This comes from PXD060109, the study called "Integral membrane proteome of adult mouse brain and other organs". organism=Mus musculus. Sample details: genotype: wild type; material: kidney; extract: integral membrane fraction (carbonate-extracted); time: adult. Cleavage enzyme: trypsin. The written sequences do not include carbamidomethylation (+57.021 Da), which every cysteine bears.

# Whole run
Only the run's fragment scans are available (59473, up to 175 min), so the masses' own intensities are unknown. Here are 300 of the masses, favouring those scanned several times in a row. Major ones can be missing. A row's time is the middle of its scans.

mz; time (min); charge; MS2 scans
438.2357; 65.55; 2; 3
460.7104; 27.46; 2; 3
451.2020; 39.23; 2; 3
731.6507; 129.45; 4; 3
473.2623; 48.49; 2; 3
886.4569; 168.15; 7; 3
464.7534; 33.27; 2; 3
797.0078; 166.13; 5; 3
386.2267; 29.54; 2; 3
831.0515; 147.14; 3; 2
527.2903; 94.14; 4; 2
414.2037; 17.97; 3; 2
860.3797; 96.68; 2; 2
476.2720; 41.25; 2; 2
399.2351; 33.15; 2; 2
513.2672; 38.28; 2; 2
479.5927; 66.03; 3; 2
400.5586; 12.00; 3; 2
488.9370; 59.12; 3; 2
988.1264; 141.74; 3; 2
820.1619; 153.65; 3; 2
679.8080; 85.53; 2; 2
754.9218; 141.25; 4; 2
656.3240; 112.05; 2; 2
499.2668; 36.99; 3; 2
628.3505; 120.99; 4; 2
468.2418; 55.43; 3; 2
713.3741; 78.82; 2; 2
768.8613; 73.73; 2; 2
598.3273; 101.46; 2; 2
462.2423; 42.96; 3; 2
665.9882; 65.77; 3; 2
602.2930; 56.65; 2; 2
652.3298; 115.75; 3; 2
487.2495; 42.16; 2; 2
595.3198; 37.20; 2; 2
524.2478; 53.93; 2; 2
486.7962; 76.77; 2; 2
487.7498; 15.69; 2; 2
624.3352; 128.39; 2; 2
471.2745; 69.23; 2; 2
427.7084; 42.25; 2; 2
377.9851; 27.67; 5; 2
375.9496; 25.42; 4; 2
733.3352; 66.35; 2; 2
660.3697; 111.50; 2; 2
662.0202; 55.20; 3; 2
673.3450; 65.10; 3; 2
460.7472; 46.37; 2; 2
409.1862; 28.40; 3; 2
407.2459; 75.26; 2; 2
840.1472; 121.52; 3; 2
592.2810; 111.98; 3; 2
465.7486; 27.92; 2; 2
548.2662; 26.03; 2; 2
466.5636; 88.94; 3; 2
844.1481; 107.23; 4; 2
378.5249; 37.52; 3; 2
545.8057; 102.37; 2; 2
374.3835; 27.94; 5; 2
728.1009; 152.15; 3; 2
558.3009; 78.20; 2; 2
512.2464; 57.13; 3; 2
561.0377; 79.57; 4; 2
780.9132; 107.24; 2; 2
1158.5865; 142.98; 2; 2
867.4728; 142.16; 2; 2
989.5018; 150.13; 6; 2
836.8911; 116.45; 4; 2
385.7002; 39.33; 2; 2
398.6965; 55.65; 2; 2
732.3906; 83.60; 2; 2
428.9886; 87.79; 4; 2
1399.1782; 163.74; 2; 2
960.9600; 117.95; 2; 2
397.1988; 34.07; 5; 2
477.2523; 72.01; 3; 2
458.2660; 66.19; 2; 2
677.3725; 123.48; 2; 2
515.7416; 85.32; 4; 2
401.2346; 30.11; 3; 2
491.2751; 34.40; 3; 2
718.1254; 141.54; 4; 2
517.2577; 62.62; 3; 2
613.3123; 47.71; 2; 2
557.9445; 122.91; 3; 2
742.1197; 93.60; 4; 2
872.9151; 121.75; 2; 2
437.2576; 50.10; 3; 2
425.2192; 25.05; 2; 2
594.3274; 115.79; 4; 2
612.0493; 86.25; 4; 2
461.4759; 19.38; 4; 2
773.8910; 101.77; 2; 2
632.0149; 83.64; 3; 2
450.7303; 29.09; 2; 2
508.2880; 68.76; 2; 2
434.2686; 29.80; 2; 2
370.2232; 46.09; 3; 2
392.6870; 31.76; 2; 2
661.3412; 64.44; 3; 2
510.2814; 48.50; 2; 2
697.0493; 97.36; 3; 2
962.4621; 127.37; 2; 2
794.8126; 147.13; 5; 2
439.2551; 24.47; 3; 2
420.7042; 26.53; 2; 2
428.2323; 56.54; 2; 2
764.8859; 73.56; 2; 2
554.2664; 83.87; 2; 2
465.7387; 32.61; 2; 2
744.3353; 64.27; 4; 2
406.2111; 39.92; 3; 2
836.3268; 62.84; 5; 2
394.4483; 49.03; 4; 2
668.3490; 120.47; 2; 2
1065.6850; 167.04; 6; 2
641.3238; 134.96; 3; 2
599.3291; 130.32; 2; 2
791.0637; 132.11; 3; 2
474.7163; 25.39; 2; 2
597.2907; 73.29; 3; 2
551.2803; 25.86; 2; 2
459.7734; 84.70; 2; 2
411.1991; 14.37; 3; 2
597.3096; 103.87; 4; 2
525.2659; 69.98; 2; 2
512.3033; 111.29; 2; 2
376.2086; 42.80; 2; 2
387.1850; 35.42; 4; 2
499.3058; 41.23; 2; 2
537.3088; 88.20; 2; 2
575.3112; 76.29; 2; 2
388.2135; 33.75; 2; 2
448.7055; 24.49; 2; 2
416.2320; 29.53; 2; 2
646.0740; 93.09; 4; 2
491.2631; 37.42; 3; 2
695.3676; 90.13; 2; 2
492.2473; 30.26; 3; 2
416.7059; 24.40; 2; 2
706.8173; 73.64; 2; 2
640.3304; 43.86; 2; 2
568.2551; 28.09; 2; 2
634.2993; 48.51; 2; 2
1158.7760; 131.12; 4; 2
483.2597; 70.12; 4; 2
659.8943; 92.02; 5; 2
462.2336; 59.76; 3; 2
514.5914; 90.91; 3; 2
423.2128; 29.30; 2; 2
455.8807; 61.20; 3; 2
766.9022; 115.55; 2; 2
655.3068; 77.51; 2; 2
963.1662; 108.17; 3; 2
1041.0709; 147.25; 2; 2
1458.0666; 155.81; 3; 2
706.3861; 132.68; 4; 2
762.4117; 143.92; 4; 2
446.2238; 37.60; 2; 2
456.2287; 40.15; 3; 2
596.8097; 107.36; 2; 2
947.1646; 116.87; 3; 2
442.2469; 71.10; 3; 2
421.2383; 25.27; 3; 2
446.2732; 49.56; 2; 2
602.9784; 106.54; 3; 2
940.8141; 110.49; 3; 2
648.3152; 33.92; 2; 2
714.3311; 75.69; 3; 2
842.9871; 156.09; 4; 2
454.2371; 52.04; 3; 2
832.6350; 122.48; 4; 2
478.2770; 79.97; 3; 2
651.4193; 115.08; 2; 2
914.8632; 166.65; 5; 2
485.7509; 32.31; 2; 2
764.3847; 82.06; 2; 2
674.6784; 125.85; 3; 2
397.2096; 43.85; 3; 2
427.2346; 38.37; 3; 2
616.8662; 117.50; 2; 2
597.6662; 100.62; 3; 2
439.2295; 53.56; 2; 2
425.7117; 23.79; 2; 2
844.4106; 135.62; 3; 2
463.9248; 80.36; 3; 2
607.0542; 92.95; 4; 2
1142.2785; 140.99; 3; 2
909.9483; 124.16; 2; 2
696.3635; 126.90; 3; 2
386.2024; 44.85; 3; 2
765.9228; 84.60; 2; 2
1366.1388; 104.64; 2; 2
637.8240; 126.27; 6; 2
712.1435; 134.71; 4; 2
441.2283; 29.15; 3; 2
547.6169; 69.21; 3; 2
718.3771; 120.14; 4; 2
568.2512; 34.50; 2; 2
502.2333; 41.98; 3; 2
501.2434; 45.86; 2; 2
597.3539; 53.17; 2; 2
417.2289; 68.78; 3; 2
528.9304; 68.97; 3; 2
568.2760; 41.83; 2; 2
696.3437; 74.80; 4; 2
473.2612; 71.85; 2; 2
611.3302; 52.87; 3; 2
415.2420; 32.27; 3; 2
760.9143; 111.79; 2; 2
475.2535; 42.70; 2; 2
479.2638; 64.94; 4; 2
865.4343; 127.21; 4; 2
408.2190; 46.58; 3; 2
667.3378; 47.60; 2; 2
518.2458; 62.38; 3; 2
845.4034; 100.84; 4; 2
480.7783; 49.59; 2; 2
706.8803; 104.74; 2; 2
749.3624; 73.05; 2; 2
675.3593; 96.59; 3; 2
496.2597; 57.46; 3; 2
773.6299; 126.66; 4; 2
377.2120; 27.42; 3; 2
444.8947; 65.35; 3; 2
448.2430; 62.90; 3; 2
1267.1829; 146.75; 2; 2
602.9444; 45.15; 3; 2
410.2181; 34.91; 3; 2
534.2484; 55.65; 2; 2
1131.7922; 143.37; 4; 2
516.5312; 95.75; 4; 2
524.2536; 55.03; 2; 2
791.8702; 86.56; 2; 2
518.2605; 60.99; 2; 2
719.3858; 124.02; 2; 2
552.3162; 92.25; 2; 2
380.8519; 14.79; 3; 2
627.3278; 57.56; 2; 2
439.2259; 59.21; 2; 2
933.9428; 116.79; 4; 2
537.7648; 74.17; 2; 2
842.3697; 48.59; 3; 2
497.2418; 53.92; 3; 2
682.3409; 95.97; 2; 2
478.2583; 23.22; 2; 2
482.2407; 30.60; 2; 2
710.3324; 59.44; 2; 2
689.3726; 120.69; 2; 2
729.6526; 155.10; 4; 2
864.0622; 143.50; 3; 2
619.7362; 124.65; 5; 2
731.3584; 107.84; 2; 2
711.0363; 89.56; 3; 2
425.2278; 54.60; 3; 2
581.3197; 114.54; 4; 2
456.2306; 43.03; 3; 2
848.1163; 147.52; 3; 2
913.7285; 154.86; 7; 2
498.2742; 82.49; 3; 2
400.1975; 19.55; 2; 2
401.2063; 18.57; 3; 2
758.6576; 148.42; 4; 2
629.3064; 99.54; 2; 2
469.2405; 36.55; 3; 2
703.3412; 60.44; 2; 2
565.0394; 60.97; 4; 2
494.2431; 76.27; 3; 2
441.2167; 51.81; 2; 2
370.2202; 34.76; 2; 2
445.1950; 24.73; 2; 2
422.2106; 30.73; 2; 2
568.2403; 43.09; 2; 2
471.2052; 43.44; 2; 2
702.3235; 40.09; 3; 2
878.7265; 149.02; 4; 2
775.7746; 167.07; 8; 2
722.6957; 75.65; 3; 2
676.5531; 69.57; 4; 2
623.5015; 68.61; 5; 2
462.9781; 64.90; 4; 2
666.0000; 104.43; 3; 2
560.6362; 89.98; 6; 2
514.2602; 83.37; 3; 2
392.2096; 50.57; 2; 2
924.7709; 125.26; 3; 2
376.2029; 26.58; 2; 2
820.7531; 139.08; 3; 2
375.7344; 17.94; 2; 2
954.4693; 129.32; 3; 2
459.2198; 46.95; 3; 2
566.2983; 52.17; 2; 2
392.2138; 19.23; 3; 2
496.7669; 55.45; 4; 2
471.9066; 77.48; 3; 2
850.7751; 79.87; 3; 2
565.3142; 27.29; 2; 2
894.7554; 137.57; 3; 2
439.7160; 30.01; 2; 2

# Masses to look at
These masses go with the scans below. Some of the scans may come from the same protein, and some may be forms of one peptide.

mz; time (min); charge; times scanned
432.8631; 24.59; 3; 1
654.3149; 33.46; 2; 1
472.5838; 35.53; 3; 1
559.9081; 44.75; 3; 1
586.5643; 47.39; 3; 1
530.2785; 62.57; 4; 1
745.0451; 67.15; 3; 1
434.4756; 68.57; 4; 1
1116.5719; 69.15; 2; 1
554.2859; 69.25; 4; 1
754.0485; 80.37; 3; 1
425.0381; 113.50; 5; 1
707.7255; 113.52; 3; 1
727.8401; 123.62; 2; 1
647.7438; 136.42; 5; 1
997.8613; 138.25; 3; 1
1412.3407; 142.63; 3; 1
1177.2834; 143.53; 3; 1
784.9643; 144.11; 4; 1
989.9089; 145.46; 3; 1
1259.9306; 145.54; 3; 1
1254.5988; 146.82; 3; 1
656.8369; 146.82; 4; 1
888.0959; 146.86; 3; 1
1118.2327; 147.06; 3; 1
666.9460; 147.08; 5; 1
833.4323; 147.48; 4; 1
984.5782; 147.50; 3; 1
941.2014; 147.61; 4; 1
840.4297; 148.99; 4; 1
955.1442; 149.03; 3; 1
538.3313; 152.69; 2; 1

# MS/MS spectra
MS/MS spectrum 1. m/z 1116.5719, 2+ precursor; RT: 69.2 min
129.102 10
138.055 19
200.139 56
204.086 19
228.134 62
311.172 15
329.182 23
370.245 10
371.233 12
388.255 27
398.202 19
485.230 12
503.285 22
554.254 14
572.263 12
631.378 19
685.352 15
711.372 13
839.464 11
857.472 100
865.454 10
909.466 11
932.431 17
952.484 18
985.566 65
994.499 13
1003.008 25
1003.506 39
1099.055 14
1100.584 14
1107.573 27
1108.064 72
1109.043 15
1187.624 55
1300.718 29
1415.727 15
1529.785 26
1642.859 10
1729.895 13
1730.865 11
Interpretation: NLTSSSLNDISDKPEKDQLK (99%)
Labelled peaks:
- y(1)-H2O, 129.102
- a(2), 200.139
- b(2), 228.134
- b(3)-H2O, 311.172
- b(3), 329.182
- y(3)-H2O, 370.245
- y(3)-NH3, 371.233
- y(3), 388.255
- b(4)-H2O, 398.202
- b(5)-H2O, 485.230
- y(4), 503.285
- b(6)-H2O, 572.263
- y(5), 631.378
- b(7)-H2O, 685.352
- int PEKDQL, 711.372
- y(7)-H2O, 839.464
- y(7), 857.472
- y(15)²⁺, 865.454
- b(9), 932.431
- y(17)²⁺, 952.484
- y(8), 985.566
- y(18)-NH3²⁺, 994.499
- y(18)²⁺, 1003.008
- y(18)²⁺ M+1, 1003.506
- precursor-H2O²⁺, 1107.573
- precursor-NH3²⁺, 1108.064
- y(10), 1187.624
- y(11), 1300.718
- y(12), 1415.727
- y(13), 1529.785
- y(14), 1642.859
- y(15), 1729.895

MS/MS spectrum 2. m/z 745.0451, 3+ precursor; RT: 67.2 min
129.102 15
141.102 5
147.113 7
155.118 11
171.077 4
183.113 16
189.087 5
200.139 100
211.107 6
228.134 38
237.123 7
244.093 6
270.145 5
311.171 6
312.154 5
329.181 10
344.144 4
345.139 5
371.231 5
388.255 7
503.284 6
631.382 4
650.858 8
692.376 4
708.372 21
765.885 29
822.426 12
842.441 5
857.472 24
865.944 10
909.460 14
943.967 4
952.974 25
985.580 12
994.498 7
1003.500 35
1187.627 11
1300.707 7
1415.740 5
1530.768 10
Compared with scan 1, this peptide measures about 0.98 Da heavier. The peaks in common include scan 1's b(3), y(3), y(4), y(5), y(7), y(10), y(11) and y(12). Moved by the same mass, divided by the ion's charge: scan 1's y(13) to 1530.768, y(15)²⁺ to 865.944, y(17)²⁺ to 952.974, y(18)²⁺ to 1003.500.
Interpretation: NLTSSSLN(deam)DISDKPEKDQLK (99%)
Labelled peaks:
- y(1)-H2O, 129.102
- y(1), 147.113
- int TS-H2O, 171.077
- int TS, 189.087
- a(2), 200.139
- b(2)-NH3, 211.107
- b(2), 228.134
- int DQ, 244.093
- b(3)-H2O, 311.171
- b(3)-NH3, 312.154
- b(3), 329.181
- int LN(deam)D, 344.144
- y(3)-NH3, 371.231
- y(3), 388.255
- y(4), 503.284
- y(5), 631.382
- y(11)²⁺, 650.858
- y(12)²⁺, 708.372
- y(13)²⁺, 765.885
- y(14)²⁺, 822.426
- y(7), 857.472
- y(15)²⁺, 865.944
- y(16)²⁺, 909.460
- y(17)-H2O²⁺, 943.967
- y(17)²⁺, 952.974
- y(18)-H2O²⁺, 994.498
- y(18)²⁺, 1003.500
- y(10), 1187.627
- y(11), 1300.707
- y(12), 1415.740
- y(13), 1530.768

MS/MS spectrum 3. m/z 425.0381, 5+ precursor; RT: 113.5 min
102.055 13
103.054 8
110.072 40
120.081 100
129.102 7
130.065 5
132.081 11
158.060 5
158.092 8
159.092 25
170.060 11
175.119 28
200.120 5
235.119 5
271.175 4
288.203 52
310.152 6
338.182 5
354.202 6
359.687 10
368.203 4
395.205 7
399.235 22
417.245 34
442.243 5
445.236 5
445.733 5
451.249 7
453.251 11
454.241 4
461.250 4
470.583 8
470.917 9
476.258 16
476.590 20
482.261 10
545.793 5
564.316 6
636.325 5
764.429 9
Interpretation: WSKPHVATLSLHSLFELR (99%)
Labelled peaks:
- immonium E, 102.055
- immonium H, 110.072
- immonium F, 120.081
- y(1)-NH3, 158.092
- immonium W, 159.092
- y(1), 175.119
- y(3)-H2O²⁺, 200.120
- int PH, 235.119
- y(2)-NH3, 271.175
- y(2), 288.203
- b(5)-NH3²⁺, 310.152
- int SLH, 338.182
- b(6)-NH3²⁺, 359.687
- b(6)²⁺, 368.203
- b(7)-NH3²⁺, 395.205
- y(3)-H2O, 399.235
- y(3), 417.245
- y(7)-H2O²⁺, 442.243
- b(8)-H2O²⁺, 445.236
- b(8)-NH3²⁺, 445.733
- y(7)²⁺, 451.249
- b(12)³⁺, 453.251
- b(8)²⁺, 454.241
- b(13)³⁺, 482.261
- y(4), 564.316
- b(5), 636.325
- y(6), 764.429

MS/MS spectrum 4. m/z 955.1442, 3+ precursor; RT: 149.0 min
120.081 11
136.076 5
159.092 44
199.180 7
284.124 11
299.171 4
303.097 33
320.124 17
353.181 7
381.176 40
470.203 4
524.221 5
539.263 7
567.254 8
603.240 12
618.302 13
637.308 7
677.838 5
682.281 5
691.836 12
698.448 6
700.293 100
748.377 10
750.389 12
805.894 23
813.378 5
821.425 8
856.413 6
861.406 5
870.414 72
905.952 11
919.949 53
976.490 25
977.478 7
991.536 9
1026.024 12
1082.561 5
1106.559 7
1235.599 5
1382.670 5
Interpretation: DRHDLIAGIDEFLDEVIVLPPGEWD (99%)
Labelled peaks:
- immonium F, 120.081
- immonium W, 159.092
- int PGE, 284.124
- y(2), 320.124
- int PPGE, 381.176
- int PGEW, 470.203
- b(4), 524.221
- int PPGEW, 567.254
- y(5), 603.240
- b(11)²⁺, 618.302
- b(5), 637.308
- y(6)-H2O, 682.281
- b(12)²⁺, 691.836
- y(6), 700.293
- b(13)²⁺, 748.377
- b(6), 750.389
- b(14)²⁺, 805.894
- y(7), 813.378
- b(7), 821.425
- b(15)²⁺, 870.414
- b(16)²⁺, 919.949
- b(17)²⁺, 976.490
- b(9), 991.536
- b(18)²⁺, 1026.024
- b(19)²⁺, 1082.561
- b(10), 1106.559
- b(11), 1235.599
- b(12), 1382.670

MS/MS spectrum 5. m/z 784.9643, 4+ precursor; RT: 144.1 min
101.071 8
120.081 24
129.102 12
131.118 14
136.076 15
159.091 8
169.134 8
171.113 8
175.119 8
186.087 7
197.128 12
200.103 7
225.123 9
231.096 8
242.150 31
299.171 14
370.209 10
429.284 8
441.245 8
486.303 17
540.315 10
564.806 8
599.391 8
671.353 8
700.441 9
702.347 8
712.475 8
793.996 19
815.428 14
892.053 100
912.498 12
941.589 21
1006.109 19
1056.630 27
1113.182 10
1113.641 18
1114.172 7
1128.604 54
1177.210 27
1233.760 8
Interpretation: LQQAVMLGALTEVPVPTRFLFILLGPKGK (99%)
Labelled peaks:
- immonium Q, 101.071
- immonium F, 120.081
- y(1)-H2O, 129.102
- int VP-CO, 169.134
- int AV, 171.113
- int VP, 197.128
- int QA, 200.103
- b(2)-NH3, 225.123
- int TE, 231.096
- b(2), 242.150
- int QAV, 299.171
- b(3), 370.209
- y(4), 429.284
- b(4), 441.245
- y(5), 486.303
- b(5), 540.315
- y(6), 599.391
- b(6), 671.353
- y(7), 712.475
- y(14)²⁺, 793.996
- y(16)²⁺, 892.053
- b(9), 912.498
- y(17)²⁺, 941.589
- y(18)²⁺, 1006.109
- y(19)²⁺, 1056.630
- y(20)²⁺, 1113.182
- y(22)²⁺, 1177.210
- y(23)²⁺, 1233.760

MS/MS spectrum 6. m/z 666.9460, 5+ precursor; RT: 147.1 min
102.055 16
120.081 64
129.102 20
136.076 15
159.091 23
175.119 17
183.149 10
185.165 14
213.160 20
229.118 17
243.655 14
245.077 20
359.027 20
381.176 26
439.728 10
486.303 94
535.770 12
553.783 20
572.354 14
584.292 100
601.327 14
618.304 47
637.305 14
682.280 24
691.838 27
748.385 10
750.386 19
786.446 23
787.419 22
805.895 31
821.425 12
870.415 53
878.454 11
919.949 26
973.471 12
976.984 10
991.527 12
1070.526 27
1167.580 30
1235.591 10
Compared with scan 4, the neutral mass is about 467.28 Da heavier. Recurring here: that scan's b(9), b(11), b(11)²⁺, b(12)²⁺, b(13)²⁺, b(14)²⁺, b(15)²⁺ and b(16)²⁺. Shifted by that mass: that scan's y(5) to 1070.526 (y(9) here), y(6) to 1167.580 (y(10) here).
Interpretation: DRHDLIAGIDEFLDEVIVLPPGEWDPTIR (99%)
Labelled peaks:
- immonium E, 102.055
- immonium F, 120.081
- immonium W, 159.091
- y(1), 175.119
- int VI-CO, 185.165
- int VI, 213.160
- int DL, 229.118
- y(4)²⁺, 243.655
- int DE, 245.077
- int PPGE, 381.176
- b(8)²⁺, 439.728
- y(4), 486.303
- y(9)²⁺, 535.770
- b(10)²⁺, 553.783
- y(10)²⁺, 584.292
- y(5), 601.327
- b(11)²⁺, 618.304
- b(5), 637.305
- int PPGEWD, 682.280
- b(12)²⁺, 691.838
- b(13)²⁺, 748.385
- b(6), 750.386
- b(14)²⁺, 805.895
- b(7), 821.425
- b(15)²⁺, 870.415
- b(8), 878.454
- b(16)²⁺, 919.949
- y(8), 973.471
- b(9), 991.527
- y(9), 1070.526
- y(10), 1167.580
- b(11), 1235.591

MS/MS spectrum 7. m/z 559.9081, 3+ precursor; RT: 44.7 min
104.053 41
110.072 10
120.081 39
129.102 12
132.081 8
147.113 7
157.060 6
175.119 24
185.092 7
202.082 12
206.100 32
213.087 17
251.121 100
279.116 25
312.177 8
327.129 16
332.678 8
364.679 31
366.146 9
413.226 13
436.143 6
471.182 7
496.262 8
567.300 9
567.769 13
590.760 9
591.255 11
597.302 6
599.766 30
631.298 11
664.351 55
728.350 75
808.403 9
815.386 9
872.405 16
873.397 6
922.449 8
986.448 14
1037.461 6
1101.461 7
Interpretation: MFSNPDNGSPAM(ox)THR (99%)
Labelled peaks:
- immonium M, 104.053
- immonium H, 110.072
- immonium F, 120.081
- y(1), 175.119
- int SP, 185.092
- int SN, 202.082
- int PD, 213.087
- a(2), 251.121
- b(2), 279.116
- y(2), 312.177
- int NPD, 327.129
- y(6)-CH4SO²⁺, 332.678
- y(6)²⁺, 364.679
- b(3), 366.146
- y(3), 413.226
- int PDNGS, 471.182
- y(4)-CH4SO, 496.262
- y(5)-CH4SO, 567.300
- y(11)-CH4SO²⁺, 567.769
- y(11)-H2O²⁺, 590.760
- y(11)-NH3²⁺, 591.255
- y(11)²⁺, 599.766
- y(5), 631.298
- y(6)-CH4SO, 664.351
- y(6), 728.350
- y(8)-CH4SO, 808.403
- y(7), 815.386
- y(8), 872.405
- y(9)-CH4SO, 922.449
- y(9), 986.448

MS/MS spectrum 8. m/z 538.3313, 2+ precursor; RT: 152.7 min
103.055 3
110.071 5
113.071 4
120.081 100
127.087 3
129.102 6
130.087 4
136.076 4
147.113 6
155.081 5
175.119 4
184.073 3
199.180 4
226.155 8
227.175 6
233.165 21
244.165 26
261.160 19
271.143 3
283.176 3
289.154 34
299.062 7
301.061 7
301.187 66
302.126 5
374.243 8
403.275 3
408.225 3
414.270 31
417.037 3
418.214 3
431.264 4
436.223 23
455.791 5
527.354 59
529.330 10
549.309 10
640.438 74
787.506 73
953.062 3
Interpretation: (fo)-FLFILLGPK (80%)
Labelled peaks:
- immonium F, 120.081
- int GP-CO, 127.087
- y(1)-H2O, 129.102
- y(1)-NH3, 130.087
- y(1), 147.113
- int GP, 155.081
- int IL-CO, 199.180
- y(2)-H2O, 226.155
- int IL, 227.175
- y(2), 244.165
- a(2), 261.160
- b(2)-H2O, 271.143
- y(3)-H2O, 283.176
- b(2), 289.154
- y(3), 301.187
- int LFI, 374.243
- a(3), 408.225
- y(4), 414.270
- b(3)-H2O, 418.214
- b(3), 436.223
- y(5), 527.354
- precursor-H2O²⁺, 529.330
- b(4), 549.309
- y(6), 640.438
- y(7), 787.506

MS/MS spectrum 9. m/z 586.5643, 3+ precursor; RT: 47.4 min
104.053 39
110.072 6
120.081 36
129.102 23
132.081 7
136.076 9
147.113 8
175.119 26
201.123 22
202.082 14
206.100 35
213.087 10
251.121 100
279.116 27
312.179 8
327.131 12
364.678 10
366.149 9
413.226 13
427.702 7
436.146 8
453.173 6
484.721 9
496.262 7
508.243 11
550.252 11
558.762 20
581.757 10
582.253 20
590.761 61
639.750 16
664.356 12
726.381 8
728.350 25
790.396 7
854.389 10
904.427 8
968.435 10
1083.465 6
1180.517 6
Compared with scan 7, the neutral mass is about 79.97 Da heavier. Shared peaks include that scan's b(2), b(3), y(1), y(2), y(3), y(6) and y(6)²⁺. Shifted by that mass, divided by the ion's charge: that scan's y(11)²⁺ to 639.750.
Interpretation: MFSNPDNGS(ph)PAM(ox)THR (85%) or MFSNPDNGS(ph)P(ox)AMTHR (15%)
The fragments leave the site open.
Labelled peaks under the best match:
- immonium M, 104.053
- immonium H, 110.072
- immonium F, 120.081
- y(1), 175.119
- int SN, 202.082
- int PD, 213.087
- a(2), 251.121
- b(2), 279.116
- y(2), 312.179
- int NPD, 327.131
- y(6)²⁺, 364.678
- b(3), 366.149
- y(3), 413.226
- y(8)-H3PO4²⁺, 427.702
- y(9)-H3PO4²⁺, 484.721
- y(4)-CH4SO, 496.262
- y(11)-H3PO4²⁺, 590.761
- y(11)²⁺, 639.750
- y(6)-CH4SO, 664.356
- y(6), 728.350
- y(8)-H3PO4, 854.389
- y(9)-H3PO4, 968.435
- y(10)-H3PO4, 1083.465
- y(11)-H3PO4, 1180.517

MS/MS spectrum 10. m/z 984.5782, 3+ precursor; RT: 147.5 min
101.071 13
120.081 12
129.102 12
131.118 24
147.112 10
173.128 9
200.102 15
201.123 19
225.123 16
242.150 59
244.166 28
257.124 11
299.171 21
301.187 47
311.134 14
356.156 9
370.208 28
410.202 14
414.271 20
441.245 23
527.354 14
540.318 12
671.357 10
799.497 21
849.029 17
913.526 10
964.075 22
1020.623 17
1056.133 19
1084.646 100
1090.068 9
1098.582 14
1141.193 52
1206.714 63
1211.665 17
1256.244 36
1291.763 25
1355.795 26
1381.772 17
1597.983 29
Against scan 5, this peptide measures about 185.12 Da lighter. Recurring here: that scan's b(2), b(3), b(4), b(5) and b(6). Shifted by that mass, divided by the ion's charge: scan 5's y(4) to 244.166 (y(2) here), y(5) to 301.187 (y(3) here), y(6) to 414.271 (y(4) here), y(7) to 527.354 (y(5) here), y(16)²⁺ to 799.497 (y(14)²⁺ here).
Interpretation: LQQAVMLGALTEVPVPTRFLFILLGPK (99%)
Labelled peaks:
- immonium Q, 101.071
- immonium F, 120.081
- y(1)-H2O, 129.102
- y(1), 147.112
- int QA, 200.102
- b(2)-NH3, 225.123
- b(2), 242.150
- y(2), 244.166
- int QQ, 257.124
- int QAV, 299.171
- y(3), 301.187
- b(3), 370.208
- y(4), 414.271
- b(4), 441.245
- y(5), 527.354
- b(5), 540.318
- b(6), 671.357
- y(14)²⁺, 799.497
- y(15)²⁺, 849.029
- y(17)²⁺, 964.075
- y(18)²⁺, 1020.623
- y(19)²⁺, 1056.133
- y(20)²⁺, 1084.646
- y(21)²⁺, 1141.193
- y(22)²⁺, 1206.714
- y(23)²⁺, 1256.244
- y(24)²⁺, 1291.763
- y(25)²⁺, 1355.795
- y(14), 1597.983

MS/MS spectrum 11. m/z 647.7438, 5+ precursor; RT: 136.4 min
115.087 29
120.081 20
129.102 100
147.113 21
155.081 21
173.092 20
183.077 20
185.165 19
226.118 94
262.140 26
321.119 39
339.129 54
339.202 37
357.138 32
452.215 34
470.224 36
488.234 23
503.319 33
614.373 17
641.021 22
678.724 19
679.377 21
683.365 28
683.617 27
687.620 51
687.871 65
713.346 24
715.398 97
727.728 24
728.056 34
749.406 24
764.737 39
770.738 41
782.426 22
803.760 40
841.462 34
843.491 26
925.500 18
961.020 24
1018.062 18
Interpretation: EASSLPQLVEM(ox)IADHQIETGLLKPDLKDK (90%)
Labelled peaks:
- y(1)-H2O, 129.102
- y(1), 147.113
- a(2), 173.092
- b(2)-H2O, 183.077
- int PQ, 226.118
- y(2), 262.140
- int LPQ, 339.202
- b(4)-H2O, 357.138
- b(5)-H2O, 470.224
- b(5), 488.234
- y(4), 503.319
- y(11)²⁺, 614.373
- y(17)³⁺, 641.021
- b(7), 713.346
- y(6), 715.398
- y(19)³⁺, 727.728
- y(19)³⁺ M+1, 728.056
- y(20)³⁺, 770.738
- y(21)³⁺, 803.760
- y(22)³⁺, 841.462
- y(7), 843.491
- b(9), 925.500
- y(17)²⁺, 961.020

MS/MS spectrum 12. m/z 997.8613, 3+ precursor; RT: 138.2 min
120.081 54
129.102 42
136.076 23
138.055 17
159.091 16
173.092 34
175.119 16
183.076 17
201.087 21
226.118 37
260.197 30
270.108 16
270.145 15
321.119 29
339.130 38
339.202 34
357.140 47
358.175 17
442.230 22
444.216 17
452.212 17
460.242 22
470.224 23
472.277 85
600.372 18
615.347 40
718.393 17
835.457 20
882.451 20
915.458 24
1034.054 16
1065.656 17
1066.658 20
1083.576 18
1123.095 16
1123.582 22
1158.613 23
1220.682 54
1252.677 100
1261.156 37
Relative to scan 11, the neutral mass is about 243.12 Da lighter. Moved by the same mass: that scan's y(4) to 260.197 (y(2) here), y(6) to 472.277 (y(4) here), y(7) to 600.372 (y(5) here).
Interpretation: EASSLPQLVEM(ox)IADHQIETGLLKPDLK (90%)
Labelled peaks:
- y(1)-H2O, 129.102
- a(2), 173.092
- b(2)-H2O, 183.076
- b(2), 201.087
- y(2), 260.197
- b(3)-H2O, 270.108
- int LPQ, 339.202
- b(4)-H2O, 357.140
- b(5)-H2O, 470.224
- y(4), 472.277
- y(5), 600.372
- y(19)²⁺, 1083.576
- y(22)-CH4SO²⁺, 1220.682
- y(22)²⁺, 1252.677

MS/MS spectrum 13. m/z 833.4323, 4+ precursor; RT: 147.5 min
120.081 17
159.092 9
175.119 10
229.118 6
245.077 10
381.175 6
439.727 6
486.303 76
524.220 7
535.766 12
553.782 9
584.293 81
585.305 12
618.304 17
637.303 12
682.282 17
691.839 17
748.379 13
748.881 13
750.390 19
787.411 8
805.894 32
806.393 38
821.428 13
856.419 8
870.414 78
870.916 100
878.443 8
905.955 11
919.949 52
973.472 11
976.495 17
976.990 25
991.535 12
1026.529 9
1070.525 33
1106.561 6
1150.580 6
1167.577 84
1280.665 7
The same neutral mass as scan 6, in a different charge state and at about the same time. Recurring here: scan 6's b(16)²⁺, y(1), y(4), y(8), y(9), y(9)²⁺, y(10) and y(10)²⁺.
Interpretation: DRHDLIAGIDEFLDEVIVLPPGEWDPTIR (99%)
Labelled peaks:
- immonium F, 120.081
- immonium W, 159.092
- y(1), 175.119
- int DL, 229.118
- int DE, 245.077
- int PPGE, 381.175
- b(8)²⁺, 439.727
- y(4), 486.303
- b(4), 524.220
- y(9)²⁺, 535.766
- b(10)²⁺, 553.782
- y(10)²⁺, 584.293
- b(11)²⁺, 618.304
- b(5), 637.303
- int PPGEWD, 682.282
- b(12)²⁺, 691.839
- b(13)²⁺, 748.379
- b(13)²⁺ M+1, 748.881
- b(6), 750.390
- y(6), 787.411
- b(14)²⁺, 805.894
- b(14)²⁺ M+1, 806.393
- b(7), 821.428
- b(15)²⁺, 870.414
- b(15)²⁺ M+1, 870.916
- b(8), 878.443
- b(16)²⁺, 919.949
- y(8), 973.472
- b(17)²⁺, 976.495
- b(17)²⁺ M+1, 976.990
- b(9), 991.535
- y(9), 1070.525
- b(10), 1106.561
- y(10), 1167.577
- y(11), 1280.665

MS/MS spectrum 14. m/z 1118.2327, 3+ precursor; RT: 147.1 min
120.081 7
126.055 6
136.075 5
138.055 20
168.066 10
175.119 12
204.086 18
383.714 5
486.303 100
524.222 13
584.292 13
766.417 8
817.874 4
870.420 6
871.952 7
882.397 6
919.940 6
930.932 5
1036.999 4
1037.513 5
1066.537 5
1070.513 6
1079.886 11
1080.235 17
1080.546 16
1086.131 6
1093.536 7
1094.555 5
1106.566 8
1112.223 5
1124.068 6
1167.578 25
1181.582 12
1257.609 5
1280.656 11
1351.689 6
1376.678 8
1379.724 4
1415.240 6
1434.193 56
Interpretation: DRHDLIAGIDEFLDEVIVLPPGEWDPTIR and a sodium ion in place of a proton (+21.982 Da), position not fixed by the fragments (40%)
Labelled peaks:
- immonium F, 120.081
- y(1), 175.119
- y(4), 486.303
- b(4), 524.222
- y(10)²⁺, 584.292
- y(15)²⁺, 871.952
- b(16)²⁺, 930.932
- b(18)²⁺, 1036.999
- y(9), 1070.513
- y(28)³⁺, 1079.886
- b(10), 1106.566
- precursor-H2O³⁺, 1112.223
- y(19)²⁺, 1124.068
- y(10), 1167.578
- y(20)²⁺, 1181.582
- y(22)-H2O²⁺, 1257.609
- y(11), 1280.656
- b(24)²⁺, 1376.678
- y(12), 1379.724
- y(25)²⁺, 1415.240
- b(25)²⁺, 1434.193

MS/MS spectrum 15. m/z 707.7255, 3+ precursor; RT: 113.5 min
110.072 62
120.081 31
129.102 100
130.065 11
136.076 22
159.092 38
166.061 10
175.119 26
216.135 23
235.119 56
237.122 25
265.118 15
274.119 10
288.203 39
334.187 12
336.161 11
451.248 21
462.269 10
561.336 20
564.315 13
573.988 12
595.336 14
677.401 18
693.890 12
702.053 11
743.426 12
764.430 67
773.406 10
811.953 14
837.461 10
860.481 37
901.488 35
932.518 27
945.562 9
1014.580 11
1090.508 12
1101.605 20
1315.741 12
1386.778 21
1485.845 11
Same neutral mass as scan 3, at another charge and at about the same time. The peaks in common include scan 3's y(1), y(2), y(4), y(6) and y(7)²⁺.
Interpretation: WSKPHVATLSLHSLFELR (99%)
Labelled peaks:
- immonium H, 110.072
- immonium F, 120.081
- immonium W, 159.092
- y(1), 175.119
- int SK, 216.135
- int PH, 235.119
- b(2), 274.119
- y(2), 288.203
- int PHV, 334.187
- y(7)²⁺, 451.248
- y(4), 564.315
- y(15)³⁺, 573.988
- y(5), 677.401
- y(12)²⁺, 693.890
- precursor-NH3³⁺, 702.053
- y(13)²⁺, 743.426
- y(6), 764.430
- y(14)²⁺, 811.953
- y(15)²⁺, 860.481
- y(7), 901.488
- y(8), 1014.580
- y(9), 1101.605
- y(11), 1315.741
- y(12), 1386.778
- y(13), 1485.845

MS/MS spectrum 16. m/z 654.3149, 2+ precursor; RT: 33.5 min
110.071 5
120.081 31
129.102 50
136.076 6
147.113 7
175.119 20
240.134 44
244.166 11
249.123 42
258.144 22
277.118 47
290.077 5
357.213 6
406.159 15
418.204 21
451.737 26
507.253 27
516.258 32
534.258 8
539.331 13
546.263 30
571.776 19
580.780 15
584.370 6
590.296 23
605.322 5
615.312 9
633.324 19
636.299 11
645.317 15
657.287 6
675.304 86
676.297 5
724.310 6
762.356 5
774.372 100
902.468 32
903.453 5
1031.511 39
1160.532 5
Interpretation: FEEKVEQGGER (99%)
Labelled peaks:
- immonium F, 120.081
- y(1), 175.119
- int EK-H2O, 240.134
- a(2), 249.123
- int EK, 258.144
- b(2), 277.118
- int EKV, 357.213
- b(3), 406.159
- y(4), 418.204
- y(8)²⁺, 451.737
- y(9)-H2O²⁺, 507.253
- y(9)²⁺, 516.258
- b(4), 534.258
- y(5), 546.263
- y(10)-H2O²⁺, 571.776
- y(10)²⁺, 580.780
- b(5)-H2O, 615.312
- b(5), 633.324
- y(6), 675.304
- y(7), 774.372
- y(8), 902.468
- y(9), 1031.511

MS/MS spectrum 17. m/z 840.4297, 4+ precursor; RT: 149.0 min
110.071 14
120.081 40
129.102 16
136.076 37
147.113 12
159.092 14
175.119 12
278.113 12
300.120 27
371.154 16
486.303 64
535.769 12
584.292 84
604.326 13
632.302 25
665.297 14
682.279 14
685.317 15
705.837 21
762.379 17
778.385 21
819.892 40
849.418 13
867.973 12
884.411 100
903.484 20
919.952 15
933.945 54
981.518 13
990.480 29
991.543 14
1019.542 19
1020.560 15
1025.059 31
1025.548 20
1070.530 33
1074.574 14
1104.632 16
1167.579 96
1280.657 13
Interpretation: (fo)-DRHDLIAGIDEFLDEVIVLPPGEWDPTIR (25%)
Labelled peaks:
- immonium H, 110.071
- immonium F, 120.081
- immonium W, 159.092
- y(1), 175.119
- y(4), 486.303
- y(9)²⁺, 535.769
- y(10)²⁺, 584.292
- b(11)²⁺, 632.302
- b(5), 665.297
- int PPGEWD, 682.279
- b(12)²⁺, 705.837
- b(13)²⁺, 762.379
- b(6), 778.385
- b(14)²⁺, 819.892
- b(7), 849.418
- b(15)²⁺, 884.411
- b(16)²⁺, 933.945
- b(17)²⁺, 990.480
- y(9), 1070.530
- y(10), 1167.579
- y(11), 1280.657

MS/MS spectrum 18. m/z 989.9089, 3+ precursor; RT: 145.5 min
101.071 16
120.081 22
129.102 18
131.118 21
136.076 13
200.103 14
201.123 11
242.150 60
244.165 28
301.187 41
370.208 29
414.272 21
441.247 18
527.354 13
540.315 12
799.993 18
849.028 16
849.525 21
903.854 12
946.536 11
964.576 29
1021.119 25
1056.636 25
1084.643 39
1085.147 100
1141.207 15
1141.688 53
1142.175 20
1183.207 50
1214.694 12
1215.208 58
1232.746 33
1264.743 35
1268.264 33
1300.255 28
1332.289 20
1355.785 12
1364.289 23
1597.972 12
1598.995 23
Against scan 10, this peptide measures about 15.99 Da heavier. Shared peaks include that scan's b(5), y(2), y(3), y(4), y(5), y(14), y(15)²⁺ and y(20)²⁺. Moved by the same mass, divided by the ion's charge: that scan's y(22)²⁺ to 1214.694.
Interpretation: LQQAVM(ox)LGALTEVPVPTRFLFILLGPK (90%)
Labelled peaks:
- immonium Q, 101.071
- immonium F, 120.081
- y(1)-H2O, 129.102
- b(2), 242.150
- y(2), 244.165
- y(3), 301.187
- b(3), 370.208
- y(4), 414.272
- b(4), 441.247
- y(5), 527.354
- b(5), 540.315
- y(15)²⁺, 849.028
- y(15)²⁺ M+1, 849.525
- y(20)²⁺, 1084.643
- y(22)²⁺, 1214.694
- y(14), 1597.972

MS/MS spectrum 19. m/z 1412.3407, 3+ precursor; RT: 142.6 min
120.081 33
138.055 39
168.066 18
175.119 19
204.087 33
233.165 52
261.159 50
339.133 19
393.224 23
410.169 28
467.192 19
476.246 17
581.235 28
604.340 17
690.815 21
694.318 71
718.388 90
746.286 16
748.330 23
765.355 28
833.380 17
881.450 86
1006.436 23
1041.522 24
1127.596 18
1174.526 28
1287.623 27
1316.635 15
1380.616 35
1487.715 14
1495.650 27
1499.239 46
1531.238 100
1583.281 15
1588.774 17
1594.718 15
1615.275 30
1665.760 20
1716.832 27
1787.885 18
Interpretation: FILGEEDDSPAPPQLFTELDELLAVDGQEM(ox)EWKETAR (90%)
Labelled peaks:
- immonium F, 120.081
- y(1), 175.119
- a(2), 233.165
- b(2), 261.159
- y(4), 476.246
- y(5), 604.340
- y(11)²⁺, 690.815
- y(12)²⁺, 748.330
- y(14)²⁺, 833.380
- b(9), 1006.436
- b(11), 1174.526
- y(11), 1380.616
- y(12), 1495.650
- y(26)-CH4SO²⁺, 1499.239
- y(26)²⁺, 1531.238
- y(28)-CH4SO²⁺, 1583.281
- y(13), 1594.718
- y(28)²⁺, 1615.275
- y(14), 1665.760

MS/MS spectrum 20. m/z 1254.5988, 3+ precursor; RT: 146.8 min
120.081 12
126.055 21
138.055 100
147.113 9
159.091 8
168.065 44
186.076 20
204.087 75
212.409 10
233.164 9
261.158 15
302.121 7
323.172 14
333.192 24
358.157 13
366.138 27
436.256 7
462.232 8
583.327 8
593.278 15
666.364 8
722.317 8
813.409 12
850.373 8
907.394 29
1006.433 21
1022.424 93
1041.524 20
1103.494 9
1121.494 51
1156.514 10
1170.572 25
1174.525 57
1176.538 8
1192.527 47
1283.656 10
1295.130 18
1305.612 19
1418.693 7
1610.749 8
Relative to scan 19, this peptide measures about 473.23 Da lighter. Shared peaks include scan 19's b(2), b(9) and b(11). Shifted by that mass: scan 19's y(11) to 907.394 (y(7) here), y(12) to 1022.424 (y(8) here), y(13) to 1121.494 (y(9) here), y(14) to 1192.527 (y(10) here).
Interpretation: FILGEEDDSPAPPQLFTELDELLAVDGQEMEWK (99%)
Labelled peaks:
- immonium F, 120.081
- y(1), 147.113
- immonium W, 159.091
- a(2), 233.164
- b(2), 261.158
- int PPQ, 323.172
- y(2), 333.192
- int PPQL, 436.256
- y(3), 462.232
- int PPQLF, 583.327
- y(4), 593.278
- y(5), 722.317
- y(6), 850.373
- y(7), 907.394
- b(9), 1006.433
- y(8), 1022.424
- b(10), 1103.494
- y(9), 1121.494
- b(11)-H2O, 1156.514
- b(11), 1174.525
- y(10), 1192.527
- y(11), 1305.612
- y(12), 1418.693

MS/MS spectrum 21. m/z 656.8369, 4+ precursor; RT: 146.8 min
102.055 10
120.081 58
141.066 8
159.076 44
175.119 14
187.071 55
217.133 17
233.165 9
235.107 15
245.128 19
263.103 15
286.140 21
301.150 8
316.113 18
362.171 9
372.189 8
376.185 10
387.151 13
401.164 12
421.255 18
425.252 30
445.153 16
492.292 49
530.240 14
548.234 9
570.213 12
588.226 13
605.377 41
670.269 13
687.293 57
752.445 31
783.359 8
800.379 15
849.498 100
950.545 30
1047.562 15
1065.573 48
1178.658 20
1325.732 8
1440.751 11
Interpretation: DAEASNVLVGEVDFLDTPFIAFVR (99%)
Labelled peaks:
- immonium E, 102.055
- immonium F, 120.081
- a(2), 159.076
- y(1), 175.119
- b(2), 187.071
- int PF-CO, 217.133
- int DF-CO, 235.107
- int PF, 245.128
- int DF, 263.103
- int VGE, 286.140
- int SNV, 301.150
- b(3), 316.113
- int VDF, 362.171
- int ASNV, 372.189
- int DFL, 376.185
- b(4), 387.151
- int GEVD, 401.164
- y(3), 421.255
- y(7)²⁺, 425.252
- y(4), 492.292
- b(6)-H2O, 570.213
- b(6), 588.226
- y(5), 605.377
- b(7)-NH3, 670.269
- b(7), 687.293
- y(6), 752.445
- b(8)-NH3, 783.359
- b(8), 800.379
- y(7), 849.498
- y(8), 950.545
- y(9)-H2O, 1047.562
- y(9), 1065.573
- y(10), 1178.658
- y(11), 1325.732
- y(12), 1440.751

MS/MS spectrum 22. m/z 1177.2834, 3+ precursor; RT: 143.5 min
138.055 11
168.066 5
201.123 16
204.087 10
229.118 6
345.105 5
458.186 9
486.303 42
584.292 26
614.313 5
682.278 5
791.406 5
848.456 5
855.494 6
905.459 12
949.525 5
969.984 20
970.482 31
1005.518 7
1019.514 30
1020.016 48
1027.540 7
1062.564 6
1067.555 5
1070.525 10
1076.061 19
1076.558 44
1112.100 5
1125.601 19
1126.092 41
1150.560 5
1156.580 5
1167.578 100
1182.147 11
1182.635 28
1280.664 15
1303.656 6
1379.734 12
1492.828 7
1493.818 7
Relative to scan 13, the neutral mass is about 199.13 Da heavier. The peaks in common include that scan's y(4), y(9), y(10), y(10)²⁺ and y(11). Moved by the same mass, divided by the ion's charge: that scan's b(6) to 949.525 (b(8) here), b(12)²⁺ to 791.406 (b(14)²⁺ here), b(14)²⁺ to 905.459 (b(16)²⁺ here), b(15)²⁺ to 969.984 (b(17)²⁺ here), b(16)²⁺ to 1019.514 (b(18)²⁺ here).
Interpretation: AKDRHDLIAGIDEFLDEVIVLPPGEWDPTIR (90%)
Labelled peaks:
- int DL-CO, 201.123
- int DL, 229.118
- y(4), 486.303
- y(10)²⁺, 584.292
- b(14)²⁺, 791.406
- b(16)²⁺, 905.459
- b(8), 949.525
- b(17)²⁺, 969.984
- b(17)²⁺ M+1, 970.482
- b(18)²⁺, 1019.514
- b(18)²⁺ M+1, 1020.016
- b(19)-NH3²⁺, 1067.555
- y(9), 1070.525
- b(19)²⁺, 1076.061
- b(19)²⁺ M+1, 1076.558
- b(20)²⁺, 1125.601
- y(10)-NH3, 1150.560
- y(10), 1167.578
- b(21)²⁺, 1182.147
- y(11), 1280.664
- y(12), 1379.734
- y(13), 1492.828

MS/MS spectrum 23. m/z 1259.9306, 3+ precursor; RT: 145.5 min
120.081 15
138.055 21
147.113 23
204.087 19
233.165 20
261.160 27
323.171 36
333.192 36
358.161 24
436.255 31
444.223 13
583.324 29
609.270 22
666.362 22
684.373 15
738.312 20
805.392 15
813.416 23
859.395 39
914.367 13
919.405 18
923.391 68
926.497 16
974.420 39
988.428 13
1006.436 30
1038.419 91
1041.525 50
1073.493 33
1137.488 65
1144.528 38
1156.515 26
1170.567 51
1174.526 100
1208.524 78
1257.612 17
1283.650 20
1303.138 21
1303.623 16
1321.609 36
Compared with scan 20, the neutral mass is about 16.00 Da heavier. The peaks in common include that scan's b(2), b(9), b(11), y(1) and y(2). Shifted by that mass: that scan's y(4) to 609.270, y(5) to 738.312, y(7) to 923.391, y(8) to 1038.419, y(9) to 1137.488.
Interpretation: FILGEEDDSPAPPQLFTELDELLAVDGQEM(ox)EWK (90%)
Labelled peaks:
- immonium F, 120.081
- y(1), 147.113
- a(2), 233.165
- b(2), 261.160
- int PPQ, 323.171
- y(2), 333.192
- int ELD, 358.161
- int PPQL, 436.255
- y(3)-H2O, 444.223
- int PPQLF, 583.324
- y(4), 609.270
- int PPQLFT, 684.373
- y(5), 738.312
- y(7)-CH4SO, 859.395
- b(8), 919.405
- y(7), 923.391
- y(8)-CH4SO, 974.420
- b(9)-H2O, 988.428
- b(9), 1006.436
- y(8), 1038.419
- y(9)-CH4SO, 1073.493
- y(9), 1137.488
- y(10)-CH4SO, 1144.528
- b(11)-H2O, 1156.515
- b(11), 1174.526
- y(10), 1208.524
- y(11)-CH4SO, 1257.612
- y(11), 1321.609

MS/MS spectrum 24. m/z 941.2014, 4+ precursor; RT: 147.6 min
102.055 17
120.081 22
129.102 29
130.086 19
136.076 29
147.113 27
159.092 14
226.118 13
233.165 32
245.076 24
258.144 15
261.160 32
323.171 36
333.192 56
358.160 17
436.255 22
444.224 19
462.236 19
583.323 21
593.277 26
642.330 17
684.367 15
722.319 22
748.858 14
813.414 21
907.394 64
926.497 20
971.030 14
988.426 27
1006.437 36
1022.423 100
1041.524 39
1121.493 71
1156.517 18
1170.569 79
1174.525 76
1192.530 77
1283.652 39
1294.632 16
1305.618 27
The same neutral mass as scan 20, in a different charge state. Recurring here: that scan's y(3), y(4), y(5), y(7), y(8), y(9), y(10) and y(11).
Interpretation: FILGEEDDSPAPPQLFTELDELLAVDGQEMEWK (90%)
Labelled peaks:
- immonium E, 102.055
- immonium F, 120.081
- y(1)-H2O, 129.102
- y(1)-NH3, 130.086
- y(1), 147.113
- immonium W, 159.092
- int PQ, 226.118
- a(2), 233.165
- int ED, 245.076
- b(2), 261.160
- int PPQ, 323.171
- y(2), 333.192
- int ELD, 358.160
- int PPQL, 436.255
- y(3)-H2O, 444.224
- y(3), 462.236
- int PPQLF, 583.323
- y(4), 593.277
- int PPQLFT, 684.367
- y(5), 722.319
- y(7), 907.394
- b(9)-H2O, 988.426
- b(9), 1006.437
- y(8), 1022.423
- y(9), 1121.493
- b(11)-H2O, 1156.517
- b(11), 1174.525
- y(10), 1192.530
- y(22)²⁺, 1294.632
- y(11), 1305.618

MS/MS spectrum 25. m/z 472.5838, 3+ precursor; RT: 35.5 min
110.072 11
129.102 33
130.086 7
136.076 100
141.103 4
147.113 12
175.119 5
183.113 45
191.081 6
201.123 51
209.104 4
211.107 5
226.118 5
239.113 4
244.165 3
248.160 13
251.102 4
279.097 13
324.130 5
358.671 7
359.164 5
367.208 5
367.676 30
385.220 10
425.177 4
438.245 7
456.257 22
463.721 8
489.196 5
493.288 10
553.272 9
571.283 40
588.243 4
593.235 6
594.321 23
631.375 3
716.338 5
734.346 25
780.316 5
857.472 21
Compared with scan 2, the neutral mass is about 817.38 Da lighter. The peaks in common include that scan's y(1), y(5) and y(7).
Interpretation: DISDKPEKDQLK (90%)
Labelled peaks:
- y(1)-H2O, 129.102
- y(1)-NH3, 130.086
- y(1), 147.113
- a(2), 201.123
- b(2)-H2O, 211.107
- y(8)²⁺, 493.288
- y(10)²⁺, 594.321
- y(5), 631.375
- y(7), 857.472

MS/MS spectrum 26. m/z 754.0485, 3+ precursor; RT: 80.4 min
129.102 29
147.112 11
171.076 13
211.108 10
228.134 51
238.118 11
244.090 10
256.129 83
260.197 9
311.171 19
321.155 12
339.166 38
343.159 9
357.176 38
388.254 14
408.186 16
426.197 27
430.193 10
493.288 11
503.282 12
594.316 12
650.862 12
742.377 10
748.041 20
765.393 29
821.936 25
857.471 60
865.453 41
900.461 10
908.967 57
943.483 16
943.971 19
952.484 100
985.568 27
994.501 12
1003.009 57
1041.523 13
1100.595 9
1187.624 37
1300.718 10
Relative to scan 1, the neutral mass is about 27.99 Da heavier. Shared peaks include that scan's y(4), y(7), y(8), y(10), y(11), y(15)²⁺, y(17)²⁺ and y(18)²⁺. Moved by the same mass: that scan's b(2) to 256.129, b(3) to 357.176.
Interpretation: (fo)-NLTSSSLNDISDKPEKDQLK (90%)
Labelled peaks:
- y(1)-H2O, 129.102
- y(1), 147.112
- a(2), 228.134
- b(2)-H2O, 238.118
- b(2), 256.129
- y(2), 260.197
- b(3)-H2O, 339.166
- int LND, 343.159
- b(3), 357.176
- y(3), 388.254
- b(4)-H2O, 426.197
- int SLND, 430.193
- y(8)²⁺, 493.288
- y(4), 503.282
- y(10)²⁺, 594.316
- y(11)²⁺, 650.862
- precursor-H2O³⁺, 748.041
- y(13)²⁺, 765.393
- y(14)²⁺, 821.936
- y(7), 857.471
- y(15)²⁺, 865.453
- y(16)-NH3²⁺, 900.461
- y(16)²⁺, 908.967
- y(17)-H2O²⁺, 943.483
- y(17)-NH3²⁺, 943.971
- y(17)²⁺, 952.484
- y(8), 985.568
- y(18)-NH3²⁺, 994.501
- y(18)²⁺, 1003.009
- y(9), 1100.595
- y(10), 1187.624
- y(11), 1300.718

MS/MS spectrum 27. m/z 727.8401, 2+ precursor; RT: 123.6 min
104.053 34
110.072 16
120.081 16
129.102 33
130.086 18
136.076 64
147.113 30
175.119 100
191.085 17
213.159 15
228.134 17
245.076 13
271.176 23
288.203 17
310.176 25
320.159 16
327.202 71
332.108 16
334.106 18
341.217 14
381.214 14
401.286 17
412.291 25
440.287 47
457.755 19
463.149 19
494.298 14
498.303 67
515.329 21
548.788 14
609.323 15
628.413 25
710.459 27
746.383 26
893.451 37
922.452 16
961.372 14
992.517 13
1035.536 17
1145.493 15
Interpretation: MSDEVFHDIAYK (90%)
Labelled peaks:
- immonium M, 104.053
- immonium H, 110.072
- immonium F, 120.081
- y(1)-H2O, 129.102
- y(1)-NH3, 130.086
- immonium Y, 136.076
- y(1), 147.113
- a(2), 191.085
- y(2), 310.176
- int SDE, 332.108
- b(3), 334.106
- y(3), 381.214
- b(4), 463.149
- y(4), 494.298
- y(5), 609.323
- y(6), 746.383
- y(7), 893.451
- b(8), 961.372
- y(8), 992.517
- b(10), 1145.493

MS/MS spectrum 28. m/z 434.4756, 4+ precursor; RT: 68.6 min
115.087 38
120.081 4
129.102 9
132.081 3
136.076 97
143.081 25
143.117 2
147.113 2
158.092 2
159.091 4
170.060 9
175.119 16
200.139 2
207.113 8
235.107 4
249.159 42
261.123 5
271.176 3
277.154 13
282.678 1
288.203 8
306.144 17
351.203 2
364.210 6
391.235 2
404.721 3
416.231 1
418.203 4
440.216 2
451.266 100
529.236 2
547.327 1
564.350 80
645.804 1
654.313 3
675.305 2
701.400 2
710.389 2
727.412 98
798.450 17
Compared with scan 16, the neutral mass is about 427.26 Da heavier. The peaks in common include scan 16's y(1), y(4) and y(6).
Interpretation: WIKFEEKVEQGGER (90%)
Labelled peaks:
- immonium F, 120.081
- y(1)-NH3, 158.092
- immonium W, 159.091
- y(1), 175.119
- y(4), 418.203
- y(5)-NH3, 529.236
- y(11)-NH3²⁺, 645.804
- y(11)²⁺, 654.313
- y(6), 675.305

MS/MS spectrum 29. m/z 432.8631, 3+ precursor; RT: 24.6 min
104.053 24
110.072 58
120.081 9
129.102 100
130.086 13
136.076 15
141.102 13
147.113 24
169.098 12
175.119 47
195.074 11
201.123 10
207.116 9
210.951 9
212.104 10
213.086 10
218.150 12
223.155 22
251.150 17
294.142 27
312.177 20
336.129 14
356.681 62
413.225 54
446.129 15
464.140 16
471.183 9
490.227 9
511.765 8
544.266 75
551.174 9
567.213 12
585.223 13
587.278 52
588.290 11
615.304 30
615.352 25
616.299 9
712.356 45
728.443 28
Relative to scan 7, the neutral mass is about 381.13 Da lighter. Shared peaks include scan 7's y(1), y(2) and y(3).
Interpretation: NPDNGSPAMTHR (99%)
Labelled peaks:
- immonium M, 104.053
- immonium H, 110.072
- int PA-CO, 141.102
- int PA, 169.098
- y(1), 175.119
- b(2)-NH3, 195.074
- y(3)²⁺, 207.116
- b(2), 212.104
- int PD, 213.086
- y(2), 312.177
- y(6)²⁺, 356.681
- y(3), 413.225
- int PDNGS, 471.183
- y(4), 544.266
- b(6)-H2O, 567.213
- b(6), 585.223
- y(5), 615.304
- y(6), 712.356

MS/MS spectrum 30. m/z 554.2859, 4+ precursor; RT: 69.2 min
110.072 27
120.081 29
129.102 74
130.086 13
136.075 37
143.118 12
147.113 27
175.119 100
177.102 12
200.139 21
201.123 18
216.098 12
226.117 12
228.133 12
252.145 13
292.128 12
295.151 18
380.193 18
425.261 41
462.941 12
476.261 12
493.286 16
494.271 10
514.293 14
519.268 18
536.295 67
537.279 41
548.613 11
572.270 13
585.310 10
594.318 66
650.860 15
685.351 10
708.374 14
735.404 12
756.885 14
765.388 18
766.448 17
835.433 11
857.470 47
Interpretation: NLT(-h2o)SSSLNDISDKPEKDQLK (45%) or NLTS(-h2o)SSLNDISDKPEKDQLK (25%) or NLTSS(-h2o)SLNDISDKPEKDQLK (10%) or NLTSSS(-h2o)LNDISDKPEKDQLK (10%)
The fragments leave the site open.
Labelled peaks under the best match:
- y(1)-H2O, 129.102
- y(1)-NH3, 130.086
- y(1), 147.113
- a(2), 200.139
- b(2), 228.133
- y(4)²⁺, 252.145
- b(4)-H2O, 380.193
- y(8)²⁺, 493.286
- b(6), 572.270
- y(10)-H2O²⁺, 585.310
- y(10)²⁺, 594.318
- y(11)²⁺, 650.860
- b(7), 685.351
- y(12)²⁺, 708.374
- y(13)-NH3²⁺, 756.885
- y(13)²⁺, 765.388
- y(7), 857.470

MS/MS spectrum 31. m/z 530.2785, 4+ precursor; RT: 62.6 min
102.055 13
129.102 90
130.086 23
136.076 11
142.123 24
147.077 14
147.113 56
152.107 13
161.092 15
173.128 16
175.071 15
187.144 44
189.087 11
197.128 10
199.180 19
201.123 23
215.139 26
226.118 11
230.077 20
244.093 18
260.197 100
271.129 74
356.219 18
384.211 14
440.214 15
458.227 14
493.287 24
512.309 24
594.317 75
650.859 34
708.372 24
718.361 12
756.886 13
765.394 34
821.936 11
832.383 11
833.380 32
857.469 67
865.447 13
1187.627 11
Compared with scan 1, the neutral mass is about 114.04 Da lighter. The peaks in common include scan 1's y(7), y(10) and y(15)²⁺. Moved by the same mass: that scan's b(3) to 215.139 (b(2) here).
Interpretation: LTSSSLNDISDKPEKDQLK (99%)
Labelled peaks:
- immonium E, 102.055
- y(1)-H2O, 129.102
- y(1)-NH3, 130.086
- int SS-CO, 147.077
- y(1), 147.113
- int TS-CO, 161.092
- int SL-CO, 173.128
- int SS, 175.071
- a(2), 187.144
- int TS, 189.087
- b(2)-H2O, 197.128
- int SL, 201.123
- b(2), 215.139
- int ND, 230.077
- int DQ, 244.093
- y(2), 260.197
- b(5)-H2O, 458.227
- y(8)²⁺, 493.287
- y(10)²⁺, 594.317
- y(11)²⁺, 650.859
- y(12)²⁺, 708.372
- y(13)-NH3²⁺, 756.886
- y(13)²⁺, 765.394
- y(14)²⁺, 821.936
- y(7), 857.469
- y(15)²⁺, 865.447
- y(10), 1187.627

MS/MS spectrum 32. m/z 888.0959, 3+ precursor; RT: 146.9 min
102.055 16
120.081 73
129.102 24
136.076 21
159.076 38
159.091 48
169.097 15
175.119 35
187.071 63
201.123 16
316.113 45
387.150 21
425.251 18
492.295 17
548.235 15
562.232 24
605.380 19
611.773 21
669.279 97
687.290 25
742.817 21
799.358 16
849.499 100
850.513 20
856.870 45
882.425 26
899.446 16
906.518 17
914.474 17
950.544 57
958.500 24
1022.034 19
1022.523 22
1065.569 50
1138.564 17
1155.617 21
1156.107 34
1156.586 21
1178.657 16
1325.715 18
Against scan 21, the neutral mass is about 37.95 Da heavier. Shared peaks include scan 21's y(4), y(5), y(7), y(7)²⁺, y(8), y(9), y(10) and y(11).
Interpretation: DAEASNVLVGEVDFLDTPFIAFVR with a calcium ion in place of two protons (+37.947 Da) (unlocalised) (90%)
Labelled peaks:
- immonium E, 102.055
- immonium F, 120.081
- a(2), 159.076
- y(1), 175.119
- b(2), 187.071
- b(3), 316.113
- b(4), 387.150
- y(7)²⁺, 425.251
- y(4), 492.295
- y(5), 605.380
- b(7)-H2O, 669.279
- b(7), 687.290
- y(7), 849.499
- y(15)²⁺, 882.425
- b(9), 899.446
- y(8), 950.544
- y(9), 1065.569
- y(20)²⁺, 1138.564
- y(10), 1178.657
- y(11), 1325.715

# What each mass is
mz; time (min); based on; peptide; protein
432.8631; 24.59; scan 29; NPDNGSPAMTHR; Slc4a4
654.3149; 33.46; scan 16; FEEKVEQGGER; Slc4a4
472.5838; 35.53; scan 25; DISDKPEKDQLK; Slc4a4
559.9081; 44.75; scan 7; MFSNPDNGSPAM(ox)THR; Slc4a4
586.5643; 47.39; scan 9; MFSNPDNGS(ph)PAM(ox)THR (site uncertain); Slc4a4
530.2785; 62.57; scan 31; LTSSSLNDISDKPEKDQLK; Slc4a4
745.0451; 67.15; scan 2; NLTSSSLN(deam)DISDKPEKDQLK; Slc4a4
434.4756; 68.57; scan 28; WIKFEEKVEQGGER; Slc4a4
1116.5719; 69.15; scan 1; NLTSSSLNDISDKPEKDQLK; Slc4a4
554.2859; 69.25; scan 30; NLT(-h2o)SSSLNDISDKPEKDQLK (site uncertain); Slc4a4
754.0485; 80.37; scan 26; (fo)-NLTSSSLNDISDKPEKDQLK; Slc4a4
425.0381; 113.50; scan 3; WSKPHVATLSLHSLFELR; Slc4a4
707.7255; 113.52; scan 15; WSKPHVATLSLHSLFELR; Slc4a4
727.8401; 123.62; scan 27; MSDEVFHDIAYK; Slc4a4
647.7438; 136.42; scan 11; EASSLPQLVEM(ox)IADHQIETGLLKPDLKDK; Slc4a4
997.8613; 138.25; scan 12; EASSLPQLVEM(ox)IADHQIETGLLKPDLK; Slc4a4
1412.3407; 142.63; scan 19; FILGEEDDSPAPPQLFTELDELLAVDGQEM(ox)EWKETAR; Slc4a4
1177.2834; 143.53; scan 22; AKDRHDLIAGIDEFLDEVIVLPPGEWDPTIR; Slc4a4
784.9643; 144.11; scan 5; LQQAVMLGALTEVPVPTRFLFILLGPKGK; Slc4a4
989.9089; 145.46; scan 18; LQQAVM(ox)LGALTEVPVPTRFLFILLGPK; Slc4a4
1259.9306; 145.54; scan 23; FILGEEDDSPAPPQLFTELDELLAVDGQEM(ox)EWK; Slc4a4
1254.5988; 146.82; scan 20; FILGEEDDSPAPPQLFTELDELLAVDGQEMEWK; Slc4a4
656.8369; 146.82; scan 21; DAEASNVLVGEVDFLDTPFIAFVR; Slc4a4
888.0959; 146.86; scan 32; DAEASNVLVGEVDFLDTPFIAFVR, carrying a calcium ion in place of two protons (+37.947 Da) at an undetermined site; Slc4a4
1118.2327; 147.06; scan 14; DRHDLIAGIDEFLDEVIVLPPGEWDPTIR with a sodium ion in place of a proton (+21.982 Da) (unlocalised) (only a guess); Slc4a4, if the peptide is right
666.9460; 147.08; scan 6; DRHDLIAGIDEFLDEVIVLPPGEWDPTIR; Slc4a4
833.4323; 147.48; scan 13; DRHDLIAGIDEFLDEVIVLPPGEWDPTIR; Slc4a4
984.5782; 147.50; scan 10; LQQAVMLGALTEVPVPTRFLFILLGPK; Slc4a4
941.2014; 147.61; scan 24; FILGEEDDSPAPPQLFTELDELLAVDGQEMEWK; Slc4a4
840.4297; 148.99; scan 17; (fo)-DRHDLIAGIDEFLDEVIVLPPGEWDPTIR (only a guess); Slc4a4, if the peptide is right
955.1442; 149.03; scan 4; DRHDLIAGIDEFLDEVIVLPPGEWD; Slc4a4
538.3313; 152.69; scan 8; (fo)-FLFILLGPK (uncertain); Slc4a4, if the peptide is right

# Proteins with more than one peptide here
- Scans 1, 2, 3, 4, 5, 6, 7, 9, 10, 11, 12, 13, 15, 16, 18, 19, 20, 21, 22, 23, 24, 25, 26, 27, 28, 29, 30, 31 and 32: 19 peptides of Electrogenic sodium bicarbonate cotransporter 1 (Slc4a4, O88343). These scans cover residues 94-162, 175-203, 237-271, 281-333 and 348-390 of its 1079 residues. Scans 8, 14 and 17 may belong here too.